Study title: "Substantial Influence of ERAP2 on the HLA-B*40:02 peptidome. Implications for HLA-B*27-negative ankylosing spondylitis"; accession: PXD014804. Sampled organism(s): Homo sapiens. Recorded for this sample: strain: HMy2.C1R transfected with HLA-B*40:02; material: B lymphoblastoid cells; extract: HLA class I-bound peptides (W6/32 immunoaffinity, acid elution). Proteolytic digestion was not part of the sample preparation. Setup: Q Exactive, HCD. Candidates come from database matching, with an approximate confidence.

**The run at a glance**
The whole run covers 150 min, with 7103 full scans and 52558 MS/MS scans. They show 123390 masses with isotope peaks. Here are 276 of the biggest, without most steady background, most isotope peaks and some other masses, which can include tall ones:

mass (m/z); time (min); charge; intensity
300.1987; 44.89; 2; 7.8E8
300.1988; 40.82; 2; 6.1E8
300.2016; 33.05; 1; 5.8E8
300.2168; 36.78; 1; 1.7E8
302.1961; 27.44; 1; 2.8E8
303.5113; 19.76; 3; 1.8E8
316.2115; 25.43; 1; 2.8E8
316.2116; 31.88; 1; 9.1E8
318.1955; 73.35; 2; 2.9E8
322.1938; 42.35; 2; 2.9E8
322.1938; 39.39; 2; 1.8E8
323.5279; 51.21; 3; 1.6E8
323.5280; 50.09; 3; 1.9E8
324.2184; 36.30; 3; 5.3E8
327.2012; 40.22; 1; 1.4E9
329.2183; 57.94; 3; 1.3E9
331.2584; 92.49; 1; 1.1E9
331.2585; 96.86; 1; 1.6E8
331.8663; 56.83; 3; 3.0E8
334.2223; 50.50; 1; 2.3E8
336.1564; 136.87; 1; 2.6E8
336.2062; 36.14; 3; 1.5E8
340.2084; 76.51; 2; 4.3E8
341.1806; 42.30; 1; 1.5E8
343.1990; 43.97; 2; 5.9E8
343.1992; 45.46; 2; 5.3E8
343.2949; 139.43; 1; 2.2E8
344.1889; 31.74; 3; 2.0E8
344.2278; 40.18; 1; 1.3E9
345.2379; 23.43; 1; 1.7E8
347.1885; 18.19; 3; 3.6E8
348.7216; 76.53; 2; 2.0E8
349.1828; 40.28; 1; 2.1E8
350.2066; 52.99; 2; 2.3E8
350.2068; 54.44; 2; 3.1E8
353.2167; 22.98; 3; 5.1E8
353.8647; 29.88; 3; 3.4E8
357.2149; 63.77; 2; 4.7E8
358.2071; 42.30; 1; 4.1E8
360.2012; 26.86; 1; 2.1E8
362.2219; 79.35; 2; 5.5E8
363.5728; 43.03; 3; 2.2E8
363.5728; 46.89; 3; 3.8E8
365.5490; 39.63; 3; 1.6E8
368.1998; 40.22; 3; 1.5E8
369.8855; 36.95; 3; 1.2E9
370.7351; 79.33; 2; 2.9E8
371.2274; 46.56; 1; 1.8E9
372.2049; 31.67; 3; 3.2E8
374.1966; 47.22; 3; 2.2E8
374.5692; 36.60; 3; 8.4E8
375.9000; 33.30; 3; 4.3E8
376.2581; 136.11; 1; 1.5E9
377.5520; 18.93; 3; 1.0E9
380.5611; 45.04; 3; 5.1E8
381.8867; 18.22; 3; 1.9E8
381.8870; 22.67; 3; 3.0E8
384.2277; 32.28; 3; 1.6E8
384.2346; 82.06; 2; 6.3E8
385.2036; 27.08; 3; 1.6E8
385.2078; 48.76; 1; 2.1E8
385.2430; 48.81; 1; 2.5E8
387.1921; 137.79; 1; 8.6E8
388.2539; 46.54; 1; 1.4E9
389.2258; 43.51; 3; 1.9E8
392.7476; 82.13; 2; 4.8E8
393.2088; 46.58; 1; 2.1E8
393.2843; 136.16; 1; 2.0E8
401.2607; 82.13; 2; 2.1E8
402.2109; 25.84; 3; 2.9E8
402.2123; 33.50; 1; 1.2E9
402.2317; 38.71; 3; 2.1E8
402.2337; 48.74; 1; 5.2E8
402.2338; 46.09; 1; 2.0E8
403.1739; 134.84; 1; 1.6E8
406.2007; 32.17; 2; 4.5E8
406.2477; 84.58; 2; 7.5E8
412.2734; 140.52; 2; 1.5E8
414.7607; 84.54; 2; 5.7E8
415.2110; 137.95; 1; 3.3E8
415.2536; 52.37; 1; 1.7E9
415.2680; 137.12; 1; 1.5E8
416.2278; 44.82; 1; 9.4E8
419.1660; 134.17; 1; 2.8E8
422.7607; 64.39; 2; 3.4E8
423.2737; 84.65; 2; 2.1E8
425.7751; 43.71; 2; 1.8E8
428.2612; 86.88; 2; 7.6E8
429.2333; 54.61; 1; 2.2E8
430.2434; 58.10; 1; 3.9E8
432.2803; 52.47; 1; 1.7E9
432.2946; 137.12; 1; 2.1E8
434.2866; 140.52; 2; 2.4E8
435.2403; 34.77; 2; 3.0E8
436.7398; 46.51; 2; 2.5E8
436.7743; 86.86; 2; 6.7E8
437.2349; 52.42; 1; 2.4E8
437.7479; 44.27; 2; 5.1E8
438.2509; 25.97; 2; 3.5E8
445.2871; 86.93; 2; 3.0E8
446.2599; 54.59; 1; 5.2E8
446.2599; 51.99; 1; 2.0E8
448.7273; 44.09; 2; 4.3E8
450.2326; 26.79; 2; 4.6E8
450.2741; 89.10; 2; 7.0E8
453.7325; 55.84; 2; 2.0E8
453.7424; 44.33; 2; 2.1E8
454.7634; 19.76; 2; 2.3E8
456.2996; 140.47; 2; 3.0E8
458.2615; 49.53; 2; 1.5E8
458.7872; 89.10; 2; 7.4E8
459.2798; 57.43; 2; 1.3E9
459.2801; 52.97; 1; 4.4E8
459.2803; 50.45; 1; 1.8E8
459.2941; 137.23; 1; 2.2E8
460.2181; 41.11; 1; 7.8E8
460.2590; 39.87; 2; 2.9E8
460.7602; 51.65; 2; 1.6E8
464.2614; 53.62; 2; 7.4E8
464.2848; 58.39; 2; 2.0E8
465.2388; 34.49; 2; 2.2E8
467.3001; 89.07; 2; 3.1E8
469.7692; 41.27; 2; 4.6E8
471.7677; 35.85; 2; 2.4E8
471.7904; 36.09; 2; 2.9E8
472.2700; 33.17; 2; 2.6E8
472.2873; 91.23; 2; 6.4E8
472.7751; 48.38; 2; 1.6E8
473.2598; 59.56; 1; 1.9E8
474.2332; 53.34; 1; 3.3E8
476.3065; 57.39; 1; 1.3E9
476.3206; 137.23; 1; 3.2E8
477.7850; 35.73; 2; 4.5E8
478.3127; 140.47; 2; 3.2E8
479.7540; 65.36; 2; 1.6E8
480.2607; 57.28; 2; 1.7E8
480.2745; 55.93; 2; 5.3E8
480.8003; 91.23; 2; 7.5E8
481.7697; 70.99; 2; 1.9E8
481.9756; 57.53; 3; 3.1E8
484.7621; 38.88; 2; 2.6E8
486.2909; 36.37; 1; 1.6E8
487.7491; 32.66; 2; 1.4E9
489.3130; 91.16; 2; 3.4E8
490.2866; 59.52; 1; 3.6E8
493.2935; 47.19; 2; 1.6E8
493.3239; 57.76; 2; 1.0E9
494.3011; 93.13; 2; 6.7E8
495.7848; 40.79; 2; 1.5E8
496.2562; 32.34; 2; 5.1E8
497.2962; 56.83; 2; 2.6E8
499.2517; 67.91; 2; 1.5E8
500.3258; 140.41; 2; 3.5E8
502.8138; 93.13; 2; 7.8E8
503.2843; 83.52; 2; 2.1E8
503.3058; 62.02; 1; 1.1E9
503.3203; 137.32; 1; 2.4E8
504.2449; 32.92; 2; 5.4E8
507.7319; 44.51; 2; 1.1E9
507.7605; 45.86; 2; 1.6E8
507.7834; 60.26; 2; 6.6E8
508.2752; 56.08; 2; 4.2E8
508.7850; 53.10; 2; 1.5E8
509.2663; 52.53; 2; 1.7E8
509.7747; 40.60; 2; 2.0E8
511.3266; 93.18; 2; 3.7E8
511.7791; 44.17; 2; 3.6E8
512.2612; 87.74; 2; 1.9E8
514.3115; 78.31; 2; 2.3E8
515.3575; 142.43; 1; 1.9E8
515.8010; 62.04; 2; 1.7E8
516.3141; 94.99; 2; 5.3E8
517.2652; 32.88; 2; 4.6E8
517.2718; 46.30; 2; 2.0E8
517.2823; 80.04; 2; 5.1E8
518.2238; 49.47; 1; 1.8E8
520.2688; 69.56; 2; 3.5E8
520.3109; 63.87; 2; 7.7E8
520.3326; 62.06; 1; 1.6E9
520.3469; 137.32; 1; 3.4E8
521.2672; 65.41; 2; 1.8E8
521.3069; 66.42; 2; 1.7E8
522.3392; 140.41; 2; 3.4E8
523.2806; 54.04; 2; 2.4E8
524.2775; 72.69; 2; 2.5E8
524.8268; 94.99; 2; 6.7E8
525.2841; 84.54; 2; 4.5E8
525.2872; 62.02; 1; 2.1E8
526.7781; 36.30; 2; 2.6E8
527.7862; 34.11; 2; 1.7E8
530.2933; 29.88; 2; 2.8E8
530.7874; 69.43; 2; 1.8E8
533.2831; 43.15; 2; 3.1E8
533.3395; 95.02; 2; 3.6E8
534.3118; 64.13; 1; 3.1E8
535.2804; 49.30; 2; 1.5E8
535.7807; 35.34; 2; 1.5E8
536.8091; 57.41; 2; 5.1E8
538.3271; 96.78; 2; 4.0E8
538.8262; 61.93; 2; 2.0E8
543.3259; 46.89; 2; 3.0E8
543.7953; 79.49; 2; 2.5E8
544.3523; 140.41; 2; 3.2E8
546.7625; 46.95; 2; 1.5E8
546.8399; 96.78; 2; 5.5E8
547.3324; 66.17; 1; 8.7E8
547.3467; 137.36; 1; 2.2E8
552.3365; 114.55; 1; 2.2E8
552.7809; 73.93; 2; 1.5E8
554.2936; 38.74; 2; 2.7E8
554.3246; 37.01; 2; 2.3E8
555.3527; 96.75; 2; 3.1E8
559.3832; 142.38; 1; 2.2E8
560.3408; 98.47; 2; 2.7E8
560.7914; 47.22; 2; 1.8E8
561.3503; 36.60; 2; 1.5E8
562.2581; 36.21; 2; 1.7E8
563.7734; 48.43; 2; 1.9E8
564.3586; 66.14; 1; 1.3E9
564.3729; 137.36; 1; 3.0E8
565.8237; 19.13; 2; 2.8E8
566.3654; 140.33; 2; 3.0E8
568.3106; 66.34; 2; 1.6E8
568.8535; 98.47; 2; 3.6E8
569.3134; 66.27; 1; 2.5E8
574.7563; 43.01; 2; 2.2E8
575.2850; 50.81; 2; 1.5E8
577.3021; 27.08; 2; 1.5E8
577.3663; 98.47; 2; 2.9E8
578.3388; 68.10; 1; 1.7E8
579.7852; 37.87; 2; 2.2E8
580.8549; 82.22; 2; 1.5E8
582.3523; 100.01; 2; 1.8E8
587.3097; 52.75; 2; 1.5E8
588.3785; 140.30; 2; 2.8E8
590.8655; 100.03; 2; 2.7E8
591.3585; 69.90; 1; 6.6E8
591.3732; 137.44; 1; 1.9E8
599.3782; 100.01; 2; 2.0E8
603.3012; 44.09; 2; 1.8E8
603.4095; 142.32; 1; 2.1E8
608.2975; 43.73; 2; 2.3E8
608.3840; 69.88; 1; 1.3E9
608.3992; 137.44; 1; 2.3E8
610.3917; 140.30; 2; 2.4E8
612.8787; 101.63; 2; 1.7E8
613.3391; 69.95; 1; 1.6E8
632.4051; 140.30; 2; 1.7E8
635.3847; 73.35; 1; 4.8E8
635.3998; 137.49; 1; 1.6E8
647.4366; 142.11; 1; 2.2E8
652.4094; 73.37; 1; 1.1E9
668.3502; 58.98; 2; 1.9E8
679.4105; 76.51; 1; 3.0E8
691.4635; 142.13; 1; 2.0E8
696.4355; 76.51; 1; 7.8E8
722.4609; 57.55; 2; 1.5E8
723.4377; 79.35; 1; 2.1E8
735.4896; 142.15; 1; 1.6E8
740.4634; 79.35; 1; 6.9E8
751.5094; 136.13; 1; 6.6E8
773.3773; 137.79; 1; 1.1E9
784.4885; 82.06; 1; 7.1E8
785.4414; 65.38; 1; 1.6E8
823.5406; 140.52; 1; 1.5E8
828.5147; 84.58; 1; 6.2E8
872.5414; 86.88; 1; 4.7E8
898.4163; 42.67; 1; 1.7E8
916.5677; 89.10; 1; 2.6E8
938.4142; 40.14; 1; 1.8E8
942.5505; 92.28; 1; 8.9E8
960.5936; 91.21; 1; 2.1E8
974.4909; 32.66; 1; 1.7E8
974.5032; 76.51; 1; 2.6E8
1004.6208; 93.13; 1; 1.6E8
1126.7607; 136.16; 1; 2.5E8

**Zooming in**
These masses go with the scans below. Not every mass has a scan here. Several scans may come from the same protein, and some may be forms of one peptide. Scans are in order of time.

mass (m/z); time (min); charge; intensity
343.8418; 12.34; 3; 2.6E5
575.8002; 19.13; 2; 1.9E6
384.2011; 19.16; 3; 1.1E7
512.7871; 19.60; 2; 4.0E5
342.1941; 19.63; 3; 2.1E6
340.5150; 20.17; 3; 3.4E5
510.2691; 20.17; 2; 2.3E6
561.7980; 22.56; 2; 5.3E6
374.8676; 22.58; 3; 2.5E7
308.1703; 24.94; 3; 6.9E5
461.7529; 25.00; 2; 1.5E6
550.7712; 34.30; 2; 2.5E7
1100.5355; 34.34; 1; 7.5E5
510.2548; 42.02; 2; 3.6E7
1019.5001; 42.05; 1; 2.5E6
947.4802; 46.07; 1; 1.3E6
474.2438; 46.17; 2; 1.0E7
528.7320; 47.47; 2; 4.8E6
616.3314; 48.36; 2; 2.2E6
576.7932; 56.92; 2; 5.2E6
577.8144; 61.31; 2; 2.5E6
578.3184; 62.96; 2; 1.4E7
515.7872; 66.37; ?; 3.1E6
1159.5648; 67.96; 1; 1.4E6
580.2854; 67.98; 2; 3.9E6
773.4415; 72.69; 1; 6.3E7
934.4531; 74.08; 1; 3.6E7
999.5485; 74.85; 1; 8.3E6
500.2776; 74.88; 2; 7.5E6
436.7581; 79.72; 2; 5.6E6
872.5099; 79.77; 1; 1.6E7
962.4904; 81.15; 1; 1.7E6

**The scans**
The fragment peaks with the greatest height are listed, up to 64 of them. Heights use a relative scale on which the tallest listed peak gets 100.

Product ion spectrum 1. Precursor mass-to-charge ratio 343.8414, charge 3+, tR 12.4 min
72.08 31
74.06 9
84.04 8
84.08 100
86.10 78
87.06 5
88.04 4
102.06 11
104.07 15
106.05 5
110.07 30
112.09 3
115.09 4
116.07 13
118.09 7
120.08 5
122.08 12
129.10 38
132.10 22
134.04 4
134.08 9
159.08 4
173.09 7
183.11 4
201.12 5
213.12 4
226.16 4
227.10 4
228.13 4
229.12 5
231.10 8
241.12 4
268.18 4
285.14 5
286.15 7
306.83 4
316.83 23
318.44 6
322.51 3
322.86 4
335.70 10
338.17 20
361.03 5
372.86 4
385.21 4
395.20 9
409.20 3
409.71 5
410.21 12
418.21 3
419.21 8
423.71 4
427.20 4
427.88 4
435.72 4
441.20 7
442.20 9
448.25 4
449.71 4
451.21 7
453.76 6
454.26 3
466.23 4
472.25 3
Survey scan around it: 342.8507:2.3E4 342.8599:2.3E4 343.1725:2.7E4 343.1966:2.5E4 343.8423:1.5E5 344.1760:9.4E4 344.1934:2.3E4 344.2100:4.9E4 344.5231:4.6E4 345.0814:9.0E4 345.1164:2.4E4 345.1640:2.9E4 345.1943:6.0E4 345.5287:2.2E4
Marked peaks: no assignments
Proposed peptide: no confident match

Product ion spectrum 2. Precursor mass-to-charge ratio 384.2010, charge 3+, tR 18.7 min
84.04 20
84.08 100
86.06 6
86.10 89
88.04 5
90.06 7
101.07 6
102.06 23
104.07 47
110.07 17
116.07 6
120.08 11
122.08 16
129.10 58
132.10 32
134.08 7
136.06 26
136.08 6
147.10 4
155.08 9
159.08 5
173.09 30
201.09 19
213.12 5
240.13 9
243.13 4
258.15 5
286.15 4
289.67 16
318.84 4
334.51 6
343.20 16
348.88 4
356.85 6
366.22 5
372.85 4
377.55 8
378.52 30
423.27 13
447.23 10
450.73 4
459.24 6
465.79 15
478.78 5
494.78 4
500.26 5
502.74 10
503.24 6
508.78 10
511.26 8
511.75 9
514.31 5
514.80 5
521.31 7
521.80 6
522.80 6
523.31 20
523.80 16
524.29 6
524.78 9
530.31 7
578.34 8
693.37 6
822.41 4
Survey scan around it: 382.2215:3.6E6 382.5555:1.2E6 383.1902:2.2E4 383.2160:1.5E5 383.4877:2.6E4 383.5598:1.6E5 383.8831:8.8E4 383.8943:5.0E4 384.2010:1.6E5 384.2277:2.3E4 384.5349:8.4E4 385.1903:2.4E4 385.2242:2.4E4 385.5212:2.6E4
Marked peaks: immonium E-H2O = 84.04 | immonium K-NH3 = 84.08 | immonium D = 88.04 | y1 = 90.06 | immonium E = 102.06 | immonium F = 120.08 | b2-H2O = 240.13 | b2 = 258.15 | y5++ = 289.67 | prec-NH3+++ = 378.52 | y8++ = 447.23 | y9-H2O++ = 502.74 | y9-NH3++ = 503.24 | y9++ = 511.75 | y5 = 578.34 | y6 = 693.37 | y7 = 822.41
Proposed peptide: KEAEDGFRKA
Match confidence: 99%

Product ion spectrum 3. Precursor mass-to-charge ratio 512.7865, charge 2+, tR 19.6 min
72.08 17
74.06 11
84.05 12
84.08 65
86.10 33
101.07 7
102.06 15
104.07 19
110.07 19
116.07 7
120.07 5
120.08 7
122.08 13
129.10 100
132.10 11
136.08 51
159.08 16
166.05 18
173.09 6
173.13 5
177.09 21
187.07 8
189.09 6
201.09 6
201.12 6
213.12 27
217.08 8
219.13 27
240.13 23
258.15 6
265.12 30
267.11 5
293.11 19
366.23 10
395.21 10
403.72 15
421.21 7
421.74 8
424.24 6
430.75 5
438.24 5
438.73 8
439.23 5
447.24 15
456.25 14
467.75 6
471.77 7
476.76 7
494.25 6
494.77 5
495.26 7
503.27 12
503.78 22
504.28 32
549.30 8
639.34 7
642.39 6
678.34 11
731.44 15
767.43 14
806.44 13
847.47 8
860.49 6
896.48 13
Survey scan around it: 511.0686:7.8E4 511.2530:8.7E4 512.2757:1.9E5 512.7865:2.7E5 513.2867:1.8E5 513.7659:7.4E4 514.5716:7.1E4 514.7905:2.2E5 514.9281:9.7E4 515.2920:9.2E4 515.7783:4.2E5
Marked peaks: immonium E-H2O = 84.05 | immonium K-NH3 = 84.08 | immonium L/I = 86.10 | immonium E = 102.06 | y1 = 132.10 | immonium Y = 136.08 | y2-H2O = 201.12 | y2 = 219.13 | b2-H2O = 240.13 | b2 = 258.15 | b6-NH3++ = 395.21 | b6++ = 403.72 | int EKY = 421.21 | b7-H2O++ = 438.24 | b7-NH3++ = 438.73 | b7++ = 447.24 | prec-H2O++ = 503.78 | prec-NH3++ = 504.28 | b4 = 549.30 | y5 = 639.34 | b5 = 678.34 | y6 = 767.43 | b6 = 806.44 | y7 = 896.48
Proposed peptide: KEKYEKSL
Match confidence: 99%

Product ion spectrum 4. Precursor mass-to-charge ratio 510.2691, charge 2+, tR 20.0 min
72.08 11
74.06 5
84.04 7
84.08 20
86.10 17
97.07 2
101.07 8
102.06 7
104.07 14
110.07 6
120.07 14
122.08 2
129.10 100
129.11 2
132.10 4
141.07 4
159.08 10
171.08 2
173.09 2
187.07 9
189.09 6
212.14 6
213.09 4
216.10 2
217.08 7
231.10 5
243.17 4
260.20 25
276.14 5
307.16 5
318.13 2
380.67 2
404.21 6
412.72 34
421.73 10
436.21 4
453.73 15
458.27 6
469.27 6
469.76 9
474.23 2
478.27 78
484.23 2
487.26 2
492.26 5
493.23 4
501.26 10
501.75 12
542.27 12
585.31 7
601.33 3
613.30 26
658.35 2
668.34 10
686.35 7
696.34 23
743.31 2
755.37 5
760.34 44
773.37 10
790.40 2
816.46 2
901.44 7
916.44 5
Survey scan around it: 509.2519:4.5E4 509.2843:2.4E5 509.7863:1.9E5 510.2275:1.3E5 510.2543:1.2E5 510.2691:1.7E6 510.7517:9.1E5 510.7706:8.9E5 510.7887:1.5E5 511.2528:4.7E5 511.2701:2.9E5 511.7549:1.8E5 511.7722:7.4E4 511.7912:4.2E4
Marked peaks: immonium E-H2O = 84.04 | immonium K-NH3 = 84.08 | immonium L/I = 86.10 | immonium E = 102.06 | a1 = 129.11 | y1 = 132.10 | y2-NH3 = 243.17 | y2 = 260.20 | b6++ = 307.16 | b7++ = 380.67 | b8-NH3++ = 436.21 | y4 = 478.27 | prec-H2O++ = 501.26 | prec-NH3++ = 501.75 | b5 = 542.27 | a6 = 585.31 | b6 = 613.30 | b7-CH4SO = 696.34 | b7-NH3 = 743.31 | b7 = 760.34
Proposed peptide: REAANAM(ox)KL
Match confidence: 99%

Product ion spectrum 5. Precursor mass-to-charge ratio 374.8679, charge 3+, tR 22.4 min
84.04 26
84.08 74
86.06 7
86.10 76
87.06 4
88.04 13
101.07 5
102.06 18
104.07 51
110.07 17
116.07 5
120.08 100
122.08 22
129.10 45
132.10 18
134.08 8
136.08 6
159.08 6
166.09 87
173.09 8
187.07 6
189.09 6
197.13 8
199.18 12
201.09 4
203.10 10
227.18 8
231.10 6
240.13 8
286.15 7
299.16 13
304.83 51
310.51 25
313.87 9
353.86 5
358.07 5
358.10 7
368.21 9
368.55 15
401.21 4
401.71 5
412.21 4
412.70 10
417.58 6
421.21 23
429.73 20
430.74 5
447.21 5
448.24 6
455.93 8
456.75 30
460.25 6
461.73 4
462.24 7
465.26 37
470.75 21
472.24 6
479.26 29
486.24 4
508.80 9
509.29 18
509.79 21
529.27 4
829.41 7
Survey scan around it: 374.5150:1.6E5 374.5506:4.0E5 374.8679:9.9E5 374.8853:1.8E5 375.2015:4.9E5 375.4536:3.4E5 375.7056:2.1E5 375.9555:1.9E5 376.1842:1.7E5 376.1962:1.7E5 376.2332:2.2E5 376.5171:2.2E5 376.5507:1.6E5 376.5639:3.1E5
Marked peaks: immonium E-H2O = 84.04 | immonium K-NH3 = 84.08 | immonium N = 87.06 | immonium D = 88.04 | immonium E = 102.06 | immonium F = 120.08 | y1 = 166.09 | b2-H2O = 240.13 | b7-NH3++ = 421.21 | b7++ = 429.73 | b8-NH3++ = 470.75 | b8++ = 479.26 | b4 = 529.27
Proposed peptide: KERDKSNVF
Match confidence: 90%

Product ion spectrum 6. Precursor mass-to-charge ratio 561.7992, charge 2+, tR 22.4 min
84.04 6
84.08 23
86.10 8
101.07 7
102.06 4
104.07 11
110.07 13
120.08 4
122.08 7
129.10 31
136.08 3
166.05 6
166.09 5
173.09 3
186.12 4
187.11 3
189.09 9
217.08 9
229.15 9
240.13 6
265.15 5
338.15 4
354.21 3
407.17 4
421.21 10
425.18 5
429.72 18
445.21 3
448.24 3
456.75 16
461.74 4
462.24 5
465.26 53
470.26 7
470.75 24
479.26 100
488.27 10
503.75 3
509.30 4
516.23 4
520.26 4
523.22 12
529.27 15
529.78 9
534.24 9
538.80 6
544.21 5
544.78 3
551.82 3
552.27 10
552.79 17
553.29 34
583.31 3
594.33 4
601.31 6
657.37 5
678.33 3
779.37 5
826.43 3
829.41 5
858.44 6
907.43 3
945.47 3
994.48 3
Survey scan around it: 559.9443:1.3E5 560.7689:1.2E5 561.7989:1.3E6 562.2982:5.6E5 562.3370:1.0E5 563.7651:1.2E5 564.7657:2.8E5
The same neutral mass as scan 5, in a different charge state and at about the same time. Recurring here: that scan's b4, b7++, b8++ and y1.
Marked peaks: immonium E-H2O = 84.04 | immonium K-NH3 = 84.08 | immonium E = 102.06 | immonium F = 120.08 | y1 = 166.09 | b2-H2O = 240.13 | y2 = 265.15 | b7-NH3++ = 421.21 | b7++ = 429.72 | b8-H2O++ = 470.26 | b8-NH3++ = 470.75 | b8++ = 479.26 | b4 = 529.27 | prec-H2O++ = 552.79 | prec-NH3++ = 553.29 | y5 = 594.33 | b5 = 657.37 | b7 = 858.44
Proposed peptide: KERDKSNVF
Match confidence: 99%

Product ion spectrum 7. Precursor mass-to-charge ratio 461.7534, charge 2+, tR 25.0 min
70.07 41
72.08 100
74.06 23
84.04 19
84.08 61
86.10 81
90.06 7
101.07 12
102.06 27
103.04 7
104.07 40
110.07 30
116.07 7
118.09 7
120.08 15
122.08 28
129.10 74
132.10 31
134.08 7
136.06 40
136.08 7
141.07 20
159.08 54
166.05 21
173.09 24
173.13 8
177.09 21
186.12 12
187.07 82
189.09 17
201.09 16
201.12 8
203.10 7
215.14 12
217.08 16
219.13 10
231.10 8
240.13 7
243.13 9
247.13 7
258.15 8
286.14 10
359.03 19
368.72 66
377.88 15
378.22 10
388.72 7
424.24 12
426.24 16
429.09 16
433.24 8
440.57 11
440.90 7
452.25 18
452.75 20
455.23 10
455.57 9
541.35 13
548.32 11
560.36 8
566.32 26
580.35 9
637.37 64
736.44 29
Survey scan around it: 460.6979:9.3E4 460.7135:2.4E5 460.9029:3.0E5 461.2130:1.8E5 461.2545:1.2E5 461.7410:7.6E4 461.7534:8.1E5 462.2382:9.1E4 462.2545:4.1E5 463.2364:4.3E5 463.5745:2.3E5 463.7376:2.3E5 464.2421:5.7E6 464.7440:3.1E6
Marked peaks: immonium V = 72.08 | immonium E-H2O = 84.04 | immonium K-NH3 = 84.08 | y1 = 90.06 | immonium E = 102.06 | immonium F = 120.08 | a2 = 159.08 | y2 = 177.09 | b2 = 187.07 | a3 = 258.15 | b3 = 286.14 | y7++ = 368.72 | y8-H2O++ = 424.24 | y4 = 452.25 | prec-H2O++ = 452.75 | y5 = 580.35 | y6 = 637.37 | y7 = 736.44
Proposed peptide: GEVGKKFSA
Match confidence: 99%

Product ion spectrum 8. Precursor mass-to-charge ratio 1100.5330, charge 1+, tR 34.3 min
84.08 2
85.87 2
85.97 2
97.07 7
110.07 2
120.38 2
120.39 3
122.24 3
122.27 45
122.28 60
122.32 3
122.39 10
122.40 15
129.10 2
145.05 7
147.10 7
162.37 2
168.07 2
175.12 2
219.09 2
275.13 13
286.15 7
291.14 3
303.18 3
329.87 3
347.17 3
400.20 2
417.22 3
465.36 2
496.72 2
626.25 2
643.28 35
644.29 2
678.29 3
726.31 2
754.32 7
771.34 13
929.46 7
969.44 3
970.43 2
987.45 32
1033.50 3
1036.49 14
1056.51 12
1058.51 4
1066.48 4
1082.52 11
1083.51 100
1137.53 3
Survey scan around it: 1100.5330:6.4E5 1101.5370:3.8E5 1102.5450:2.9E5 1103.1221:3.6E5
Marked peaks: b2 = 286.15 | b3 = 400.20 | b5-NH3 = 626.25 | b5 = 643.28 | b6-NH3 = 754.32 | b6 = 771.34 | b8 = 969.44 | prec-H2O = 1082.52 | prec-NH3 = 1083.51
Proposed peptide: RENNEQPTL
Match confidence: 95%

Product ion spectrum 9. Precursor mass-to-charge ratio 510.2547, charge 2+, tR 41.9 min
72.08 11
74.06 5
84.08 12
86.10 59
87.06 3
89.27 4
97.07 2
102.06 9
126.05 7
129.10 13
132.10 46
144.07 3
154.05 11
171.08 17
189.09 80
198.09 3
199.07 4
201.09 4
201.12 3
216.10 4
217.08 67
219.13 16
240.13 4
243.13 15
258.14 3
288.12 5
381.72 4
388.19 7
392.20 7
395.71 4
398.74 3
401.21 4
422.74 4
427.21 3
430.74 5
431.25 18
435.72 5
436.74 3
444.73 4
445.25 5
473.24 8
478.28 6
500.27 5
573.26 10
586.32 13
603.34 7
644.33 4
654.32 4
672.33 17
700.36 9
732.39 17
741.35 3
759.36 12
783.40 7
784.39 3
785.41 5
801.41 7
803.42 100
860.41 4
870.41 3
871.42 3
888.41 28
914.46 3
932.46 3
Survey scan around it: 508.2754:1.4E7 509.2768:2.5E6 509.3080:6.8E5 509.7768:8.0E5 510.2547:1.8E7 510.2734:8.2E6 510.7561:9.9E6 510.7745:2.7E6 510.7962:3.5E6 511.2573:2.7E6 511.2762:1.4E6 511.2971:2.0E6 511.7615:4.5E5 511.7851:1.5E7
Marked peaks: immonium V = 72.08 | immonium L/I = 86.10 | immonium E = 102.06 | y1 = 132.10 | a2 = 189.09 | b2-H2O = 199.07 | int EA = 201.09 | b2 = 217.08 | y2-H2O = 243.13 | b3 = 288.12 | b5 = 573.26 | y5-NH3 = 586.32 | y5 = 603.34 | a6 = 644.33 | b6-H2O = 654.32 | b6 = 672.33 | y6 = 732.39 | b7-H2O = 741.35 | b7 = 759.36 | y7-H2O = 785.41 | y7 = 803.42 | a8 = 860.41 | b8 = 888.41 | y8-H2O = 914.46 | y8 = 932.46
Proposed peptide: SEAERVSEL
Match confidence: 99%

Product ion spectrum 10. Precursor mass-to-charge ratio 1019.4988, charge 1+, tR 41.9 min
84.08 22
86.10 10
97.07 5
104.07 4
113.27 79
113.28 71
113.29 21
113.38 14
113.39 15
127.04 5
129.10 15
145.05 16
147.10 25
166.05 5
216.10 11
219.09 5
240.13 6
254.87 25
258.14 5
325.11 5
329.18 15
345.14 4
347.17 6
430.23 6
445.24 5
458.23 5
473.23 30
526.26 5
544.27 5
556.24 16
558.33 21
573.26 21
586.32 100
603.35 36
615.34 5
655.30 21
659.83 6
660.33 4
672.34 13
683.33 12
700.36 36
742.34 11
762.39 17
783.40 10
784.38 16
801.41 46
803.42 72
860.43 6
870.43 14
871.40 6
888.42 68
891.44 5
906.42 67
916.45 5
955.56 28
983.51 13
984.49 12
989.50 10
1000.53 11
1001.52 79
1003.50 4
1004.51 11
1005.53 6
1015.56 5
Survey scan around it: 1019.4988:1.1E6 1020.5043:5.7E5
Same neutral mass as scan 9, in a different charge state and at about the same time. Shared peaks include scan 9's b5, b6, b8, y5 and y7.
Marked peaks: immonium L/I = 86.10 | b5-NH3 = 556.24 | b5 = 573.26 | y5-NH3 = 586.32 | y5 = 603.35 | b6-NH3 = 655.30 | b6 = 672.34 | b7-NH3 = 742.34 | y7 = 803.42 | b8 = 888.42
Proposed peptide: SEAERVSEL
Match confidence: 99%

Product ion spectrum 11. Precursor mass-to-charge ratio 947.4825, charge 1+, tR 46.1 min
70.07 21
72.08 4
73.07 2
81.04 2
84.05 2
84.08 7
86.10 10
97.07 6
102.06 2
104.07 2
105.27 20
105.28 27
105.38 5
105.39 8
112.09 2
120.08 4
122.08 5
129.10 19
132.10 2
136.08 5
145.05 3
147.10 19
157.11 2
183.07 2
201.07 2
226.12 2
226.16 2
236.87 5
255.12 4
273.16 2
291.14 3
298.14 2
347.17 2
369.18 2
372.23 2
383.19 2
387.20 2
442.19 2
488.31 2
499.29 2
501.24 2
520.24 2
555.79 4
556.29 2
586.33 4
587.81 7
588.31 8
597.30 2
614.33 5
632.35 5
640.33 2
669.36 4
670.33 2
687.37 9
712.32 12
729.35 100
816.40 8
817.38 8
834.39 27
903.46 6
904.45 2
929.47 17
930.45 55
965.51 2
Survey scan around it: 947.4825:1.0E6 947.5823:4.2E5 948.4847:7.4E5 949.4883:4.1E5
Marked peaks: immonium E-H2O = 84.05 | immonium L/I = 86.10 | immonium E = 102.06 | immonium R-NH3 = 112.09 | y1 = 132.10 | b3 = 387.20 | b4 = 501.24 | a5 = 586.33 | b5-NH3 = 597.30 | b5 = 614.33 | b6-NH3 = 712.32 | b6 = 729.35 | b7 = 816.40 | prec-H2O = 929.47 | prec-NH3 = 930.45
Proposed peptide: RETNLDSL
Match confidence: 98%

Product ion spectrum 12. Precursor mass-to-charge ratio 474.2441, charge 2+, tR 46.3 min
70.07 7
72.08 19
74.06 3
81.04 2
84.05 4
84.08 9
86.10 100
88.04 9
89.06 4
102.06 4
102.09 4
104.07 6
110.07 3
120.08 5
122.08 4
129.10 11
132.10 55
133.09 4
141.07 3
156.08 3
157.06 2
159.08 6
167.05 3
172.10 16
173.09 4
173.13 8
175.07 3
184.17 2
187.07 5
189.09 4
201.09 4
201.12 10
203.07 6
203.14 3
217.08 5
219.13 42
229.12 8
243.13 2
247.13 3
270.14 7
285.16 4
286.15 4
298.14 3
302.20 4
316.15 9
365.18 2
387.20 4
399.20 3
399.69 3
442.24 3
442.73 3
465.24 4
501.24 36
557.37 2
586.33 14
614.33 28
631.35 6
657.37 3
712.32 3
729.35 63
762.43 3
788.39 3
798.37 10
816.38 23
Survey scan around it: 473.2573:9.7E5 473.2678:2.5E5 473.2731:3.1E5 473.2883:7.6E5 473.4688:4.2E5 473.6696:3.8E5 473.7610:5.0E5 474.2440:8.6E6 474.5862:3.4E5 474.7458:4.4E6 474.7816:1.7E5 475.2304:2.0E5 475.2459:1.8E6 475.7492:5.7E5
Same neutral mass as scan 11, at another charge and at about the same time. Recurring here: that scan's b3, b4, b5, b6, b7 and y1.
Marked peaks: immonium T = 74.06 | immonium E-H2O = 84.05 | immonium L/I = 86.10 | immonium D = 88.04 | immonium E = 102.06 | y1 = 132.10 | int DS-CO = 175.07 | y2-H2O = 201.12 | int DS = 203.07 | y2 = 219.13 | int LD = 229.12 | b2 = 286.15 | y3-H2O = 316.15 | b6++ = 365.18 | b3 = 387.20 | b7-H2O++ = 399.69 | prec-H2O++ = 465.24 | b4 = 501.24 | a5 = 586.33 | b5 = 614.33 | b6-NH3 = 712.32 | b6 = 729.35 | a7 = 788.39 | b7-H2O = 798.37 | b7 = 816.38
Proposed peptide: RETNLDSL
Match confidence: 99%

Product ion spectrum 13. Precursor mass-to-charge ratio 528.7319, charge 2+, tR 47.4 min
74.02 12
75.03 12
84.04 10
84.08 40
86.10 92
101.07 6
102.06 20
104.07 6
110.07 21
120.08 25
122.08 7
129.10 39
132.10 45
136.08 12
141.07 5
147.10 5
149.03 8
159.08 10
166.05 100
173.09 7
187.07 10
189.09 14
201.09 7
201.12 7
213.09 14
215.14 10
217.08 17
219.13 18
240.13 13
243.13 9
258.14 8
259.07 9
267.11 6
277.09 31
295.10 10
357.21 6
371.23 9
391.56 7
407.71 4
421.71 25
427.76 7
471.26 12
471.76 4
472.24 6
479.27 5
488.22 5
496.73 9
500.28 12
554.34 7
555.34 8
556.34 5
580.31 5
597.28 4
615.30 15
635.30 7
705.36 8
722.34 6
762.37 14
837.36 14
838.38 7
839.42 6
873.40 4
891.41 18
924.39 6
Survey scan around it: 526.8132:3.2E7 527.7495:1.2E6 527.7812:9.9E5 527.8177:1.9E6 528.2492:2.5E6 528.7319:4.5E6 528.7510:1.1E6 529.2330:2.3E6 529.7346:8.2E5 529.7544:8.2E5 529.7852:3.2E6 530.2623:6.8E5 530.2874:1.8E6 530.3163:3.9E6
Marked peaks: immonium E-H2O = 84.04 | immonium K-NH3 = 84.08 | immonium L/I = 86.10 | immonium E = 102.06 | immonium F = 120.08 | y1 = 166.05 | b2-H2O = 240.13 | b2 = 258.14 | y2-H2O = 277.09 | y2 = 295.10 | b3 = 371.23 | prec-CH4SO++ = 496.73 | b4 = 500.28 | b5-H2O = 597.28 | b5 = 615.30 | b6 = 762.37 | b7-H2O = 873.40 | b7 = 891.41
Proposed peptide: KELEDFEM(ox)
Match confidence: 99%

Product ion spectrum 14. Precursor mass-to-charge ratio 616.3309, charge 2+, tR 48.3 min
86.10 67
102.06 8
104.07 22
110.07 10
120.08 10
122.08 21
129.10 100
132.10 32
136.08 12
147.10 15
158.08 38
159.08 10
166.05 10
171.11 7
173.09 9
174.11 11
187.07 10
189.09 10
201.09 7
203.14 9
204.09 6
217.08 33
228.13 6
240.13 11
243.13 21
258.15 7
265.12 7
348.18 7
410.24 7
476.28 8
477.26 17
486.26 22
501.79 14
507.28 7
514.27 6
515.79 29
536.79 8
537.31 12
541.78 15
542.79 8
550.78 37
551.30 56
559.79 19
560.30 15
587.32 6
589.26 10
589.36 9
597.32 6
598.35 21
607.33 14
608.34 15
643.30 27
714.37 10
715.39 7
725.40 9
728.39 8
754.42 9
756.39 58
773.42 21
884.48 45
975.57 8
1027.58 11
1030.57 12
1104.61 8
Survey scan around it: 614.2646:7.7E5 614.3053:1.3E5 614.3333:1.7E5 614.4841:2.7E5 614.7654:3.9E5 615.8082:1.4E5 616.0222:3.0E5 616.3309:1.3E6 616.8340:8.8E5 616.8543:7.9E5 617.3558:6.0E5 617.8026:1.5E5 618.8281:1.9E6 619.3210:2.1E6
Marked peaks: immonium L/I = 86.10 | immonium E = 102.06 | y1 = 132.10 | y2-H2O = 243.13 | y3 = 348.18 | b8-H2O++ = 477.26 | b8++ = 486.26 | b9-H2O++ = 541.78 | b9++ = 550.78 | y5 = 589.36 | b5 = 643.30 | a6 = 728.39 | b6 = 756.39 | b7 = 884.48
Proposed peptide: REVEELKSEL
Match confidence: 99%

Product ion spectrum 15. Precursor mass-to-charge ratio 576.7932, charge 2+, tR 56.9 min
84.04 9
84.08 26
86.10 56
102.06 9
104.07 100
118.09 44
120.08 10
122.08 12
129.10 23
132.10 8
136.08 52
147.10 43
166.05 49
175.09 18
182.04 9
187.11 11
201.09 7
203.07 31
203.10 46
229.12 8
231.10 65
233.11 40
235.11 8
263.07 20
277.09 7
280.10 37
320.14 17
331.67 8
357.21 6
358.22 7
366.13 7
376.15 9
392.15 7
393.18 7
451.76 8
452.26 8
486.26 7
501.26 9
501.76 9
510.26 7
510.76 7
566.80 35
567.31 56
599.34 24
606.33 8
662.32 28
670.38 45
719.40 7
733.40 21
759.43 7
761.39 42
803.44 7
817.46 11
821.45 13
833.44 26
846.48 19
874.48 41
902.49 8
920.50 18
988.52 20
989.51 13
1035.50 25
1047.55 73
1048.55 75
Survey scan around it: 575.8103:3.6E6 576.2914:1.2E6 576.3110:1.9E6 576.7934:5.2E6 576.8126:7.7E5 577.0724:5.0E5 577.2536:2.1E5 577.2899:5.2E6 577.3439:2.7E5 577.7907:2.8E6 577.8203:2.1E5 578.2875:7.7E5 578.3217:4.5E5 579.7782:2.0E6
Marked peaks: immonium E-H2O = 84.04 | immonium K-NH3 = 84.08 | immonium L/I = 86.10 | immonium E = 102.06 | y1 = 118.09 | immonium Y = 136.08 | y2 = 233.11 | y3 = 320.14 | b3 = 357.21 | int YSD = 366.13 | b4 = 486.26 | b5 = 599.34 | b6 = 670.38 | b7 = 833.44 | b9 = 1035.50
Proposed peptide: KEVEIAYSDV
Match confidence: 99%

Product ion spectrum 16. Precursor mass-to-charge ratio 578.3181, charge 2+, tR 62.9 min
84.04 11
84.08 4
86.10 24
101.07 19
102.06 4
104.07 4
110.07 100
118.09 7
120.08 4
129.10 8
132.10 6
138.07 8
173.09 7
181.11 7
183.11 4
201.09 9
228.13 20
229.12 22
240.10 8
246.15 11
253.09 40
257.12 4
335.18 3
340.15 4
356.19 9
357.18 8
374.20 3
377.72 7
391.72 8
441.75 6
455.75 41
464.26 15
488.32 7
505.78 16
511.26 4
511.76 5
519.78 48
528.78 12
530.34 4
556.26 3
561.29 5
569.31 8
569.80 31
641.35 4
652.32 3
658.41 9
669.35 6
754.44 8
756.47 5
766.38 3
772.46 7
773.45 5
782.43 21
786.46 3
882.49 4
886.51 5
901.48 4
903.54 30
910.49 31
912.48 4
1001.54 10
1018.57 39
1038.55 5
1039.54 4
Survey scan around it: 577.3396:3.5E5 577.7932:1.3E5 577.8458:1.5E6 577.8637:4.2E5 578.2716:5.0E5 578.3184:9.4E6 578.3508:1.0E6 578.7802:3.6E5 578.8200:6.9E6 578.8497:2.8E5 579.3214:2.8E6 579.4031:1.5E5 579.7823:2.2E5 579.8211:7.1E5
Marked peaks: immonium Q-NH3 = 84.04 | immonium L/I = 86.10 | immonium Q = 101.07 | immonium H = 110.07 | y1 = 118.09 | immonium F = 120.08 | y2-H2O = 228.13 | y2-NH3 = 229.12 | y2 = 246.15 | b2 = 253.09 | int QQ = 257.12 | b5++ = 335.18 | y3-H2O = 356.19 | y3-NH3 = 357.18 | y3 = 374.20 | b6++ = 391.72 | b7++ = 455.75 | b8-NH3++ = 511.26 | b8-NH3++ isotope = 511.76 | b8++ = 519.78 | int FRLI = 530.34 | b4 = 556.26 | prec-H2O++ = 569.31 | prec-NH3++ = 569.80 | a5 = 641.35 | b5-NH3 = 652.32 | b5 = 669.35 | a6 = 754.44 | y6 = 756.47 | b6 = 782.43 | a7 = 882.49 | y7-NH3 = 886.51 | y7 = 903.54 | b7 = 910.49 | y8-NH3 = 1001.54 | y8 = 1018.57 | b8 = 1038.55
Proposed peptide: HDFRLIQQV
Match confidence: 99%

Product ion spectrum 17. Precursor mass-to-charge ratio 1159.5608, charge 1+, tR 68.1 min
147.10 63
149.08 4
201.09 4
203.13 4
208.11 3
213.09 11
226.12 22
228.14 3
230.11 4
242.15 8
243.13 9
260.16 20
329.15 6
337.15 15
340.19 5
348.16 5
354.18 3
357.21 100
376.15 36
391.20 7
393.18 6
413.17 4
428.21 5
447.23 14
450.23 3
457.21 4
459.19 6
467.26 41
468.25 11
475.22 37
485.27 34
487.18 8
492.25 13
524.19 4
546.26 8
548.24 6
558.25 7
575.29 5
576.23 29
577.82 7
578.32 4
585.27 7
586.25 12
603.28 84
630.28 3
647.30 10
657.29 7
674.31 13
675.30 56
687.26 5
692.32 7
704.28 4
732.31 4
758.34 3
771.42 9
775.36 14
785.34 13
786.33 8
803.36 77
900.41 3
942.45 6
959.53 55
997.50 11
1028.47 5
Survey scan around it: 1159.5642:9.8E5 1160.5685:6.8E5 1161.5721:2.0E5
Marked peaks: b2 = 201.09 | y2-H2O = 242.15 | y2 = 260.16 | int QPQ = 354.18 | y3 = 357.21 | int PDY = 376.15 | int YVQ = 391.20 | b4 = 413.17 | y4-H2O = 467.26 | int PDYV = 475.22 | y4 = 485.27 | a5 = 548.24 | b5 = 576.23 | int PDYVQ = 603.28 | a6 = 647.30 | b6-H2O = 657.29 | b6 = 675.30 | a7 = 775.36 | b7-H2O = 785.34 | b7-NH3 = 786.33 | b7 = 803.36 | b8 = 900.41 | y8-NH3 = 942.45 | b9 = 1028.47
Proposed peptide: AEPDYVQPQL
Match confidence: 99%

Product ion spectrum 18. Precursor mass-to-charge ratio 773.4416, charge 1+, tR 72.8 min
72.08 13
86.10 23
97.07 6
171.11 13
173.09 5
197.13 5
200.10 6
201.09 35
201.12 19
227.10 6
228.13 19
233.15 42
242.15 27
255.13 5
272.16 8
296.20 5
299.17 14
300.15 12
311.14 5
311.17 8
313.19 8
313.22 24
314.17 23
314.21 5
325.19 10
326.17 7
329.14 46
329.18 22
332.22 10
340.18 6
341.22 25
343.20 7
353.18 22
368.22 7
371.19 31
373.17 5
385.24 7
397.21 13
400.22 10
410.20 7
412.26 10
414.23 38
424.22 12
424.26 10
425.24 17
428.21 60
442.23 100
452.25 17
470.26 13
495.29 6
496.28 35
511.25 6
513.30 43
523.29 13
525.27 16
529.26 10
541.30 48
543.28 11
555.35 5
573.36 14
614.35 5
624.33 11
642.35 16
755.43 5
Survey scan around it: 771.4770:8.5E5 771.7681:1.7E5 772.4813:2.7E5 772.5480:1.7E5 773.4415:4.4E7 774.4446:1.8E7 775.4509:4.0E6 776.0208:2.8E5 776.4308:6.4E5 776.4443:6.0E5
Marked peaks: immonium V = 72.08 | immonium L/I = 86.10 | a2 = 173.09 | b2 = 201.09 | int GAV = 228.13 | y2 = 233.15 | int IGA = 242.15 | int AVT = 272.16 | int EIG = 300.15 | b3 = 314.17 | y3-H2O = 314.21 | int GAVT = 329.18 | y3 = 332.22 | int IGAV = 341.22 | a4 = 343.20 | b4-H2O = 353.18 | b4 = 371.19 | y4-H2O = 385.24 | a5 = 414.23 | b5-H2O = 424.22 | b5 = 442.23 | a6 = 513.30 | b6-H2O = 523.29 | b6 = 541.30 | y6-H2O = 555.35 | y6 = 573.36 | a7 = 614.35 | b7-H2O = 624.33 | b7 = 642.35 | prec-H2O = 755.43
Proposed peptide: AEIGAVTL
Match confidence: 99%

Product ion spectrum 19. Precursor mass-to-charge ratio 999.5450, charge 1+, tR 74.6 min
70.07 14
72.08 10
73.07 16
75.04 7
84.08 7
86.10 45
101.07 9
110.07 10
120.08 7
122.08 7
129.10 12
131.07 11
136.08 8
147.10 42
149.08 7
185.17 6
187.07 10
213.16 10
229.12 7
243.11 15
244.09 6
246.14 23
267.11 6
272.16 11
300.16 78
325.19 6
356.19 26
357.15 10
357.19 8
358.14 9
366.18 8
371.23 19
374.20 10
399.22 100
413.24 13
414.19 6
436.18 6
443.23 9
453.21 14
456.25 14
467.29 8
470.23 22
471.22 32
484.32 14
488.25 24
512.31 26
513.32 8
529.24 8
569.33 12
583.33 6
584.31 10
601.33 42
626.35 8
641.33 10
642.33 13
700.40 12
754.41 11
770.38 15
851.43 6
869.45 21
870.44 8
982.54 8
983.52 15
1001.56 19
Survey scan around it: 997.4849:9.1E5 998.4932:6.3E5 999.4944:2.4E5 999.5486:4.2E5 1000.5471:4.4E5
Marked peaks: immonium V = 72.08 | immonium L/I = 86.10 | immonium Q = 101.07 | int IV-CO = 185.17 | b2 = 187.07 | int IV = 213.16 | int QN = 243.11 | y2 = 246.14 | a3 = 272.16 | b3 = 300.16 | y3-H2O = 356.19 | int GGQN = 357.15 | a4 = 371.23 | y3 = 374.20 | b4 = 399.22 | y5-NH3 = 471.22 | a5 = 484.32 | y5 = 488.25 | b5 = 512.31 | b6 = 569.33 | y6-NH3 = 584.31 | y6 = 601.33 | b7 = 626.35 | y7 = 700.40 | b8 = 754.41 | b9-NH3 = 851.43
Proposed peptide: GEIVIGGQNI
Match confidence: 99%

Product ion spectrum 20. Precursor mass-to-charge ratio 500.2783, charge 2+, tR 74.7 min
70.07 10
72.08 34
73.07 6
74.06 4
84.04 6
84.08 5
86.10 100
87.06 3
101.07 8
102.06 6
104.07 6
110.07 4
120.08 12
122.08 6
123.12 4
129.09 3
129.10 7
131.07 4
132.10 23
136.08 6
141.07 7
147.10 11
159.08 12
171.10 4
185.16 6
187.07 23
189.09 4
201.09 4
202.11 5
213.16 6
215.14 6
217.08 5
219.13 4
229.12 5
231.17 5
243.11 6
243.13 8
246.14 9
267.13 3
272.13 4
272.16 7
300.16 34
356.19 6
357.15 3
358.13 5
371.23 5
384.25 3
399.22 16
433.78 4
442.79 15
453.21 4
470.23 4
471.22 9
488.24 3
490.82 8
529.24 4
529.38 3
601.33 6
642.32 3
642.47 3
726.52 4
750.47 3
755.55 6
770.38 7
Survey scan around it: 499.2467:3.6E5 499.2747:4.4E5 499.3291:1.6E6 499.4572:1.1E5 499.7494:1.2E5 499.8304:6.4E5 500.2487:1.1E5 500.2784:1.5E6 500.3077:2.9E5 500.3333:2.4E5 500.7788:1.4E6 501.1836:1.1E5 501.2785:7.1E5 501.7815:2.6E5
The same neutral mass as scan 19, in a different charge state and at about the same time. Recurring here: scan 19's b2, b3, b4, y2, y5 and y6.
Marked peaks: immonium V = 72.08 | immonium E-H2O = 84.04 | immonium L/I = 86.10 | immonium N = 87.06 | immonium Q = 101.07 | immonium E = 102.06 | y1 = 132.10 | a2 = 159.08 | int IV-CO = 185.16 | b2 = 187.07 | int IV = 213.16 | int EI-CO = 215.14 | y2-NH3 = 229.12 | int QN = 243.11 | int EI = 243.13 | y2 = 246.14 | a3 = 272.16 | b3 = 300.16 | y3-H2O = 356.19 | a4 = 371.23 | b4 = 399.22 | y5-NH3 = 471.22 | y5 = 488.24 | y6 = 601.33
Proposed peptide: GEIVIGGQNI
Match confidence: 99%

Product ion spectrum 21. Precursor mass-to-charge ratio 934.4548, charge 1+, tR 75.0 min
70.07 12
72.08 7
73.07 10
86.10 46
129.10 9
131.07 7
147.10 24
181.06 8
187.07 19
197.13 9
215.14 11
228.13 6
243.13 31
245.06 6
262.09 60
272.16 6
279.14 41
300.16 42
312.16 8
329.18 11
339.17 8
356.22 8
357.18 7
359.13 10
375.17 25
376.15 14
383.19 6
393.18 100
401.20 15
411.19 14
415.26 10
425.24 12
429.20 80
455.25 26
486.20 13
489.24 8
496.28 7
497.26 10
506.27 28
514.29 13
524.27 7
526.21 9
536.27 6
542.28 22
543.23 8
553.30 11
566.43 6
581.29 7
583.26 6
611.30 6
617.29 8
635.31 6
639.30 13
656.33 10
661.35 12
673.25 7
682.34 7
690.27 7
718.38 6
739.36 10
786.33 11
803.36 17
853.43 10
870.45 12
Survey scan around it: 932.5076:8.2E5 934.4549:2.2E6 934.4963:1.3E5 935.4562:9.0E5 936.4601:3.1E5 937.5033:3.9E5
Marked peaks: immonium L/I = 86.10 | b2 = 187.07 | y2-CH4SO = 215.14 | int IN = 228.13 | int EI = 243.13 | int NM(ox) = 262.09 | a3 = 272.16 | y2 = 279.14 | b3 = 300.16 | y3-CH4SO = 329.18 | int EIN-H2O = 339.17 | int IEI = 356.22 | int EIN = 357.18 | y3-H2O = 375.17 | y3 = 393.18 | a4 = 401.20 | b4-H2O = 411.19 | b4 = 429.20 | y4-NH3 = 489.24 | y4 = 506.27 | a5 = 514.29 | b5-H2O = 524.27 | b5 = 542.28 | y5-H2O = 617.29 | y5 = 635.31 | b6-NH3 = 639.30 | b6 = 656.33 | b7-CH4SO = 739.36 | b7-NH3 = 786.33 | b7 = 803.36 | prec-CH4SO = 870.45
Proposed peptide: GEIEINM(ox)L
Match confidence: 99%
Probable second peptide in the scan: SEGPPLTSF, charge 1, m/z 934.45; its peaks: b6 = 581.29 | y6 = 661.35 | b7 = 682.34 | y7 = 718.38

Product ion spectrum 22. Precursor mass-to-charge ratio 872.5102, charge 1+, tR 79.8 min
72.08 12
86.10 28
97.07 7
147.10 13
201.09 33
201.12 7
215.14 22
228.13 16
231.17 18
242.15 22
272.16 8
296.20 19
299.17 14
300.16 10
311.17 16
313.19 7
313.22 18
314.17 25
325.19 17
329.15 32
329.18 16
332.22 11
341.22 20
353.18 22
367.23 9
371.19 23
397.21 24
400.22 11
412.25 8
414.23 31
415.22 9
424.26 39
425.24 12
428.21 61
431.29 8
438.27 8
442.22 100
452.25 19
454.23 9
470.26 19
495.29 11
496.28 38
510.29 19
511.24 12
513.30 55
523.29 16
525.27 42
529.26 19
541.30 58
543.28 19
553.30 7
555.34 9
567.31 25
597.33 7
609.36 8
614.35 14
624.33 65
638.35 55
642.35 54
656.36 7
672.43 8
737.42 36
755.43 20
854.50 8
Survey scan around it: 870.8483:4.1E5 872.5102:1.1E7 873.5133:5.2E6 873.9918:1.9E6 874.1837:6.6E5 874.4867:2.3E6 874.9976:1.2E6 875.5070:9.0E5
Compared with scan 18, the neutral mass is about 99.07 Da heavier. Shared peaks include scan 18's b2, b3, b4, b6 and b7. Shifted by that mass: scan 18's y2 to 332.22 (y3 here), y3 to 431.29 (y4 here), y6 to 672.43 (y7 here).
Marked peaks: immonium V = 72.08 | immonium L/I = 86.10 | b2 = 201.09 | int GAV = 228.13 | y2 = 231.17 | int IGA = 242.15 | int AVT = 272.16 | int EIG = 300.16 | b3 = 314.17 | int GAVT = 329.18 | y3 = 332.22 | int IGAV = 341.22 | b4-H2O = 353.18 | b4 = 371.19 | y4 = 431.29 | a6 = 513.30 | b6-H2O = 523.29 | b6 = 541.30 | a7 = 614.35 | b7-H2O = 624.33 | b7 = 642.35 | y7 = 672.43 | b8-H2O = 737.42 | b8 = 755.43 | prec-H2O = 854.50
Proposed peptide: AEIGAVTLV
Match confidence: 99%

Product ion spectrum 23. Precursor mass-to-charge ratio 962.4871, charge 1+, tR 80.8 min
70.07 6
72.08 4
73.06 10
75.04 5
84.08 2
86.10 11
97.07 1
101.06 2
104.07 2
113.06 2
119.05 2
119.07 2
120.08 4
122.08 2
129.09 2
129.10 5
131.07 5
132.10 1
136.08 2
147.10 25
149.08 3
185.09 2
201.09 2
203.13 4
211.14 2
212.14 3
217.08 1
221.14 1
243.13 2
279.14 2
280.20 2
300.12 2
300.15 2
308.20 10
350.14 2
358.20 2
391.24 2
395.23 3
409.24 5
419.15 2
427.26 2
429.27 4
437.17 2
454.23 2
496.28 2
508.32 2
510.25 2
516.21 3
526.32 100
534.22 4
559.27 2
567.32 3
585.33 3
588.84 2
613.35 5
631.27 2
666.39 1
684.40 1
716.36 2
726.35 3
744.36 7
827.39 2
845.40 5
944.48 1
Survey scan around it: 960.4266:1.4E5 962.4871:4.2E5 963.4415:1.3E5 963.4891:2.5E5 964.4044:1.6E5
Marked peaks: immonium P = 70.07 | immonium V = 72.08 | immonium L/I = 86.10 | immonium F = 120.08 | int SP = 185.09 | int PI = 211.14 | int PPI = 308.20 | b3 = 350.14 | int SPPI = 395.23 | int PPIT = 409.24 | b4-H2O = 419.15 | y4 = 429.27 | b4 = 437.17 | y5-H2O = 508.32 | b5-H2O = 516.21 | y5 = 526.32 | b5 = 534.22 | y6 = 613.35 | b6 = 631.27 | a7 = 716.36 | b7-H2O = 726.35 | b7 = 744.36 | b8-H2O = 827.39 | b8 = 845.40
Proposed peptide: SDFSPPITV
Match confidence: 99%

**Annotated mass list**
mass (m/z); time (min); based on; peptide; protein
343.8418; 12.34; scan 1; unknown; -
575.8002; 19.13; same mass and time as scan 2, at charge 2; KEAEDGFRKA; PACSIN2 (or a close relative)
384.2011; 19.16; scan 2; KEAEDGFRKA; PACSIN2 (or a close relative)
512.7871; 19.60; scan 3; KEKYEKSL; PACSIN2
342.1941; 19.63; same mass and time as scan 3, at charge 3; KEKYEKSL; PACSIN2
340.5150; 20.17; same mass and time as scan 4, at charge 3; REAANAM(ox)KL; ACSL4
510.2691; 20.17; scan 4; REAANAM(ox)KL; ACSL4
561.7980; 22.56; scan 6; KERDKSNVF; NOP14
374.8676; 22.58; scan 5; KERDKSNVF; NOP14
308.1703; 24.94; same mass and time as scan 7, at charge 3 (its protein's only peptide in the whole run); GEVGKKFSA; TBC1D9B (rests on one peptide)
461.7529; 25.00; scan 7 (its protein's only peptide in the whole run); GEVGKKFSA; TBC1D9B (rests on one peptide)
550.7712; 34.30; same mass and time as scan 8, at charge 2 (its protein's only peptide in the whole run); RENNEQPTL; RBM27 (rests on one peptide)
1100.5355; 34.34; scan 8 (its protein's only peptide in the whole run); RENNEQPTL; RBM27 (rests on one peptide)
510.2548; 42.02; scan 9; SEAERVSEL; PACSIN2
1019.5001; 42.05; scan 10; SEAERVSEL; PACSIN2
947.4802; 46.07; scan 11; RETNLDSL; VIM
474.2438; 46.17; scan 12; RETNLDSL; VIM
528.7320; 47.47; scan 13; KELEDFEM(ox); ABCF2
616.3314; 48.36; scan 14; REVEELKSEL; GCC1
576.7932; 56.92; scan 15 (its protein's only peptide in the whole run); KEVEIAYSDV; CLIC4 (rests on one peptide)
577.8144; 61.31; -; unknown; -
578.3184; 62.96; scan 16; HDFRLIQQV; ABCF2
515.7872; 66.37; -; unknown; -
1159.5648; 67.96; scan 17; AEPDYVQPQL; PHF12
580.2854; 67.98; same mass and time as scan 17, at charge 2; AEPDYVQPQL; PHF12
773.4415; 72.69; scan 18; AEIGAVTL; TSEN34
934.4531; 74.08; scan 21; GEIEINM(ox)L; PHF12
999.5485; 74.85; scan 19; GEIVIGGQNI; ACSL4
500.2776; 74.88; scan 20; GEIVIGGQNI; ACSL4
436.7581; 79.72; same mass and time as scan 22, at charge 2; AEIGAVTLV; TSEN34
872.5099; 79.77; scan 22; AEIGAVTLV; TSEN34
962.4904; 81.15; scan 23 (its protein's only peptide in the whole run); SDFSPPITV; ZDHHC7 (rests on one peptide)

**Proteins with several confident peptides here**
- Scans 2, 3, 9 and 10: 3 peptides of Protein kinase C and casein kinase substrate in neurons protein 2 (PACSIN2, Q9UNF0). These scans cover residues 88-96, 132-141 and 205-212 of its 486 residues. 1 of the peptides could also come from a close relative.
- Scans 4, 19 and 20: 2 peptides of Long-chain-fatty-acid--CoA ligase 4 (ACSL4, O60488). These scans cover residues 517-526 and 654-662 of its 711 residues.
- Scans 13 and 16: 2 peptides of ATP-binding cassette sub-family F member 2 (ABCF2, Q9UG63). These scans cover residues 58-65 and 571-579 of its 623 residues.
- Scans 17 and 21: 2 peptides of PHD finger protein 12 (PHF12, Q96QT6). These scans cover residues 197-206 and 738-745 of its 1004 residues.
- Scans 18 and 22: 2 peptides of tRNA-splicing endonuclease subunit Sen34 (TSEN34, Q9BSV6). These scans cover residues 61-69 of its 310 residues.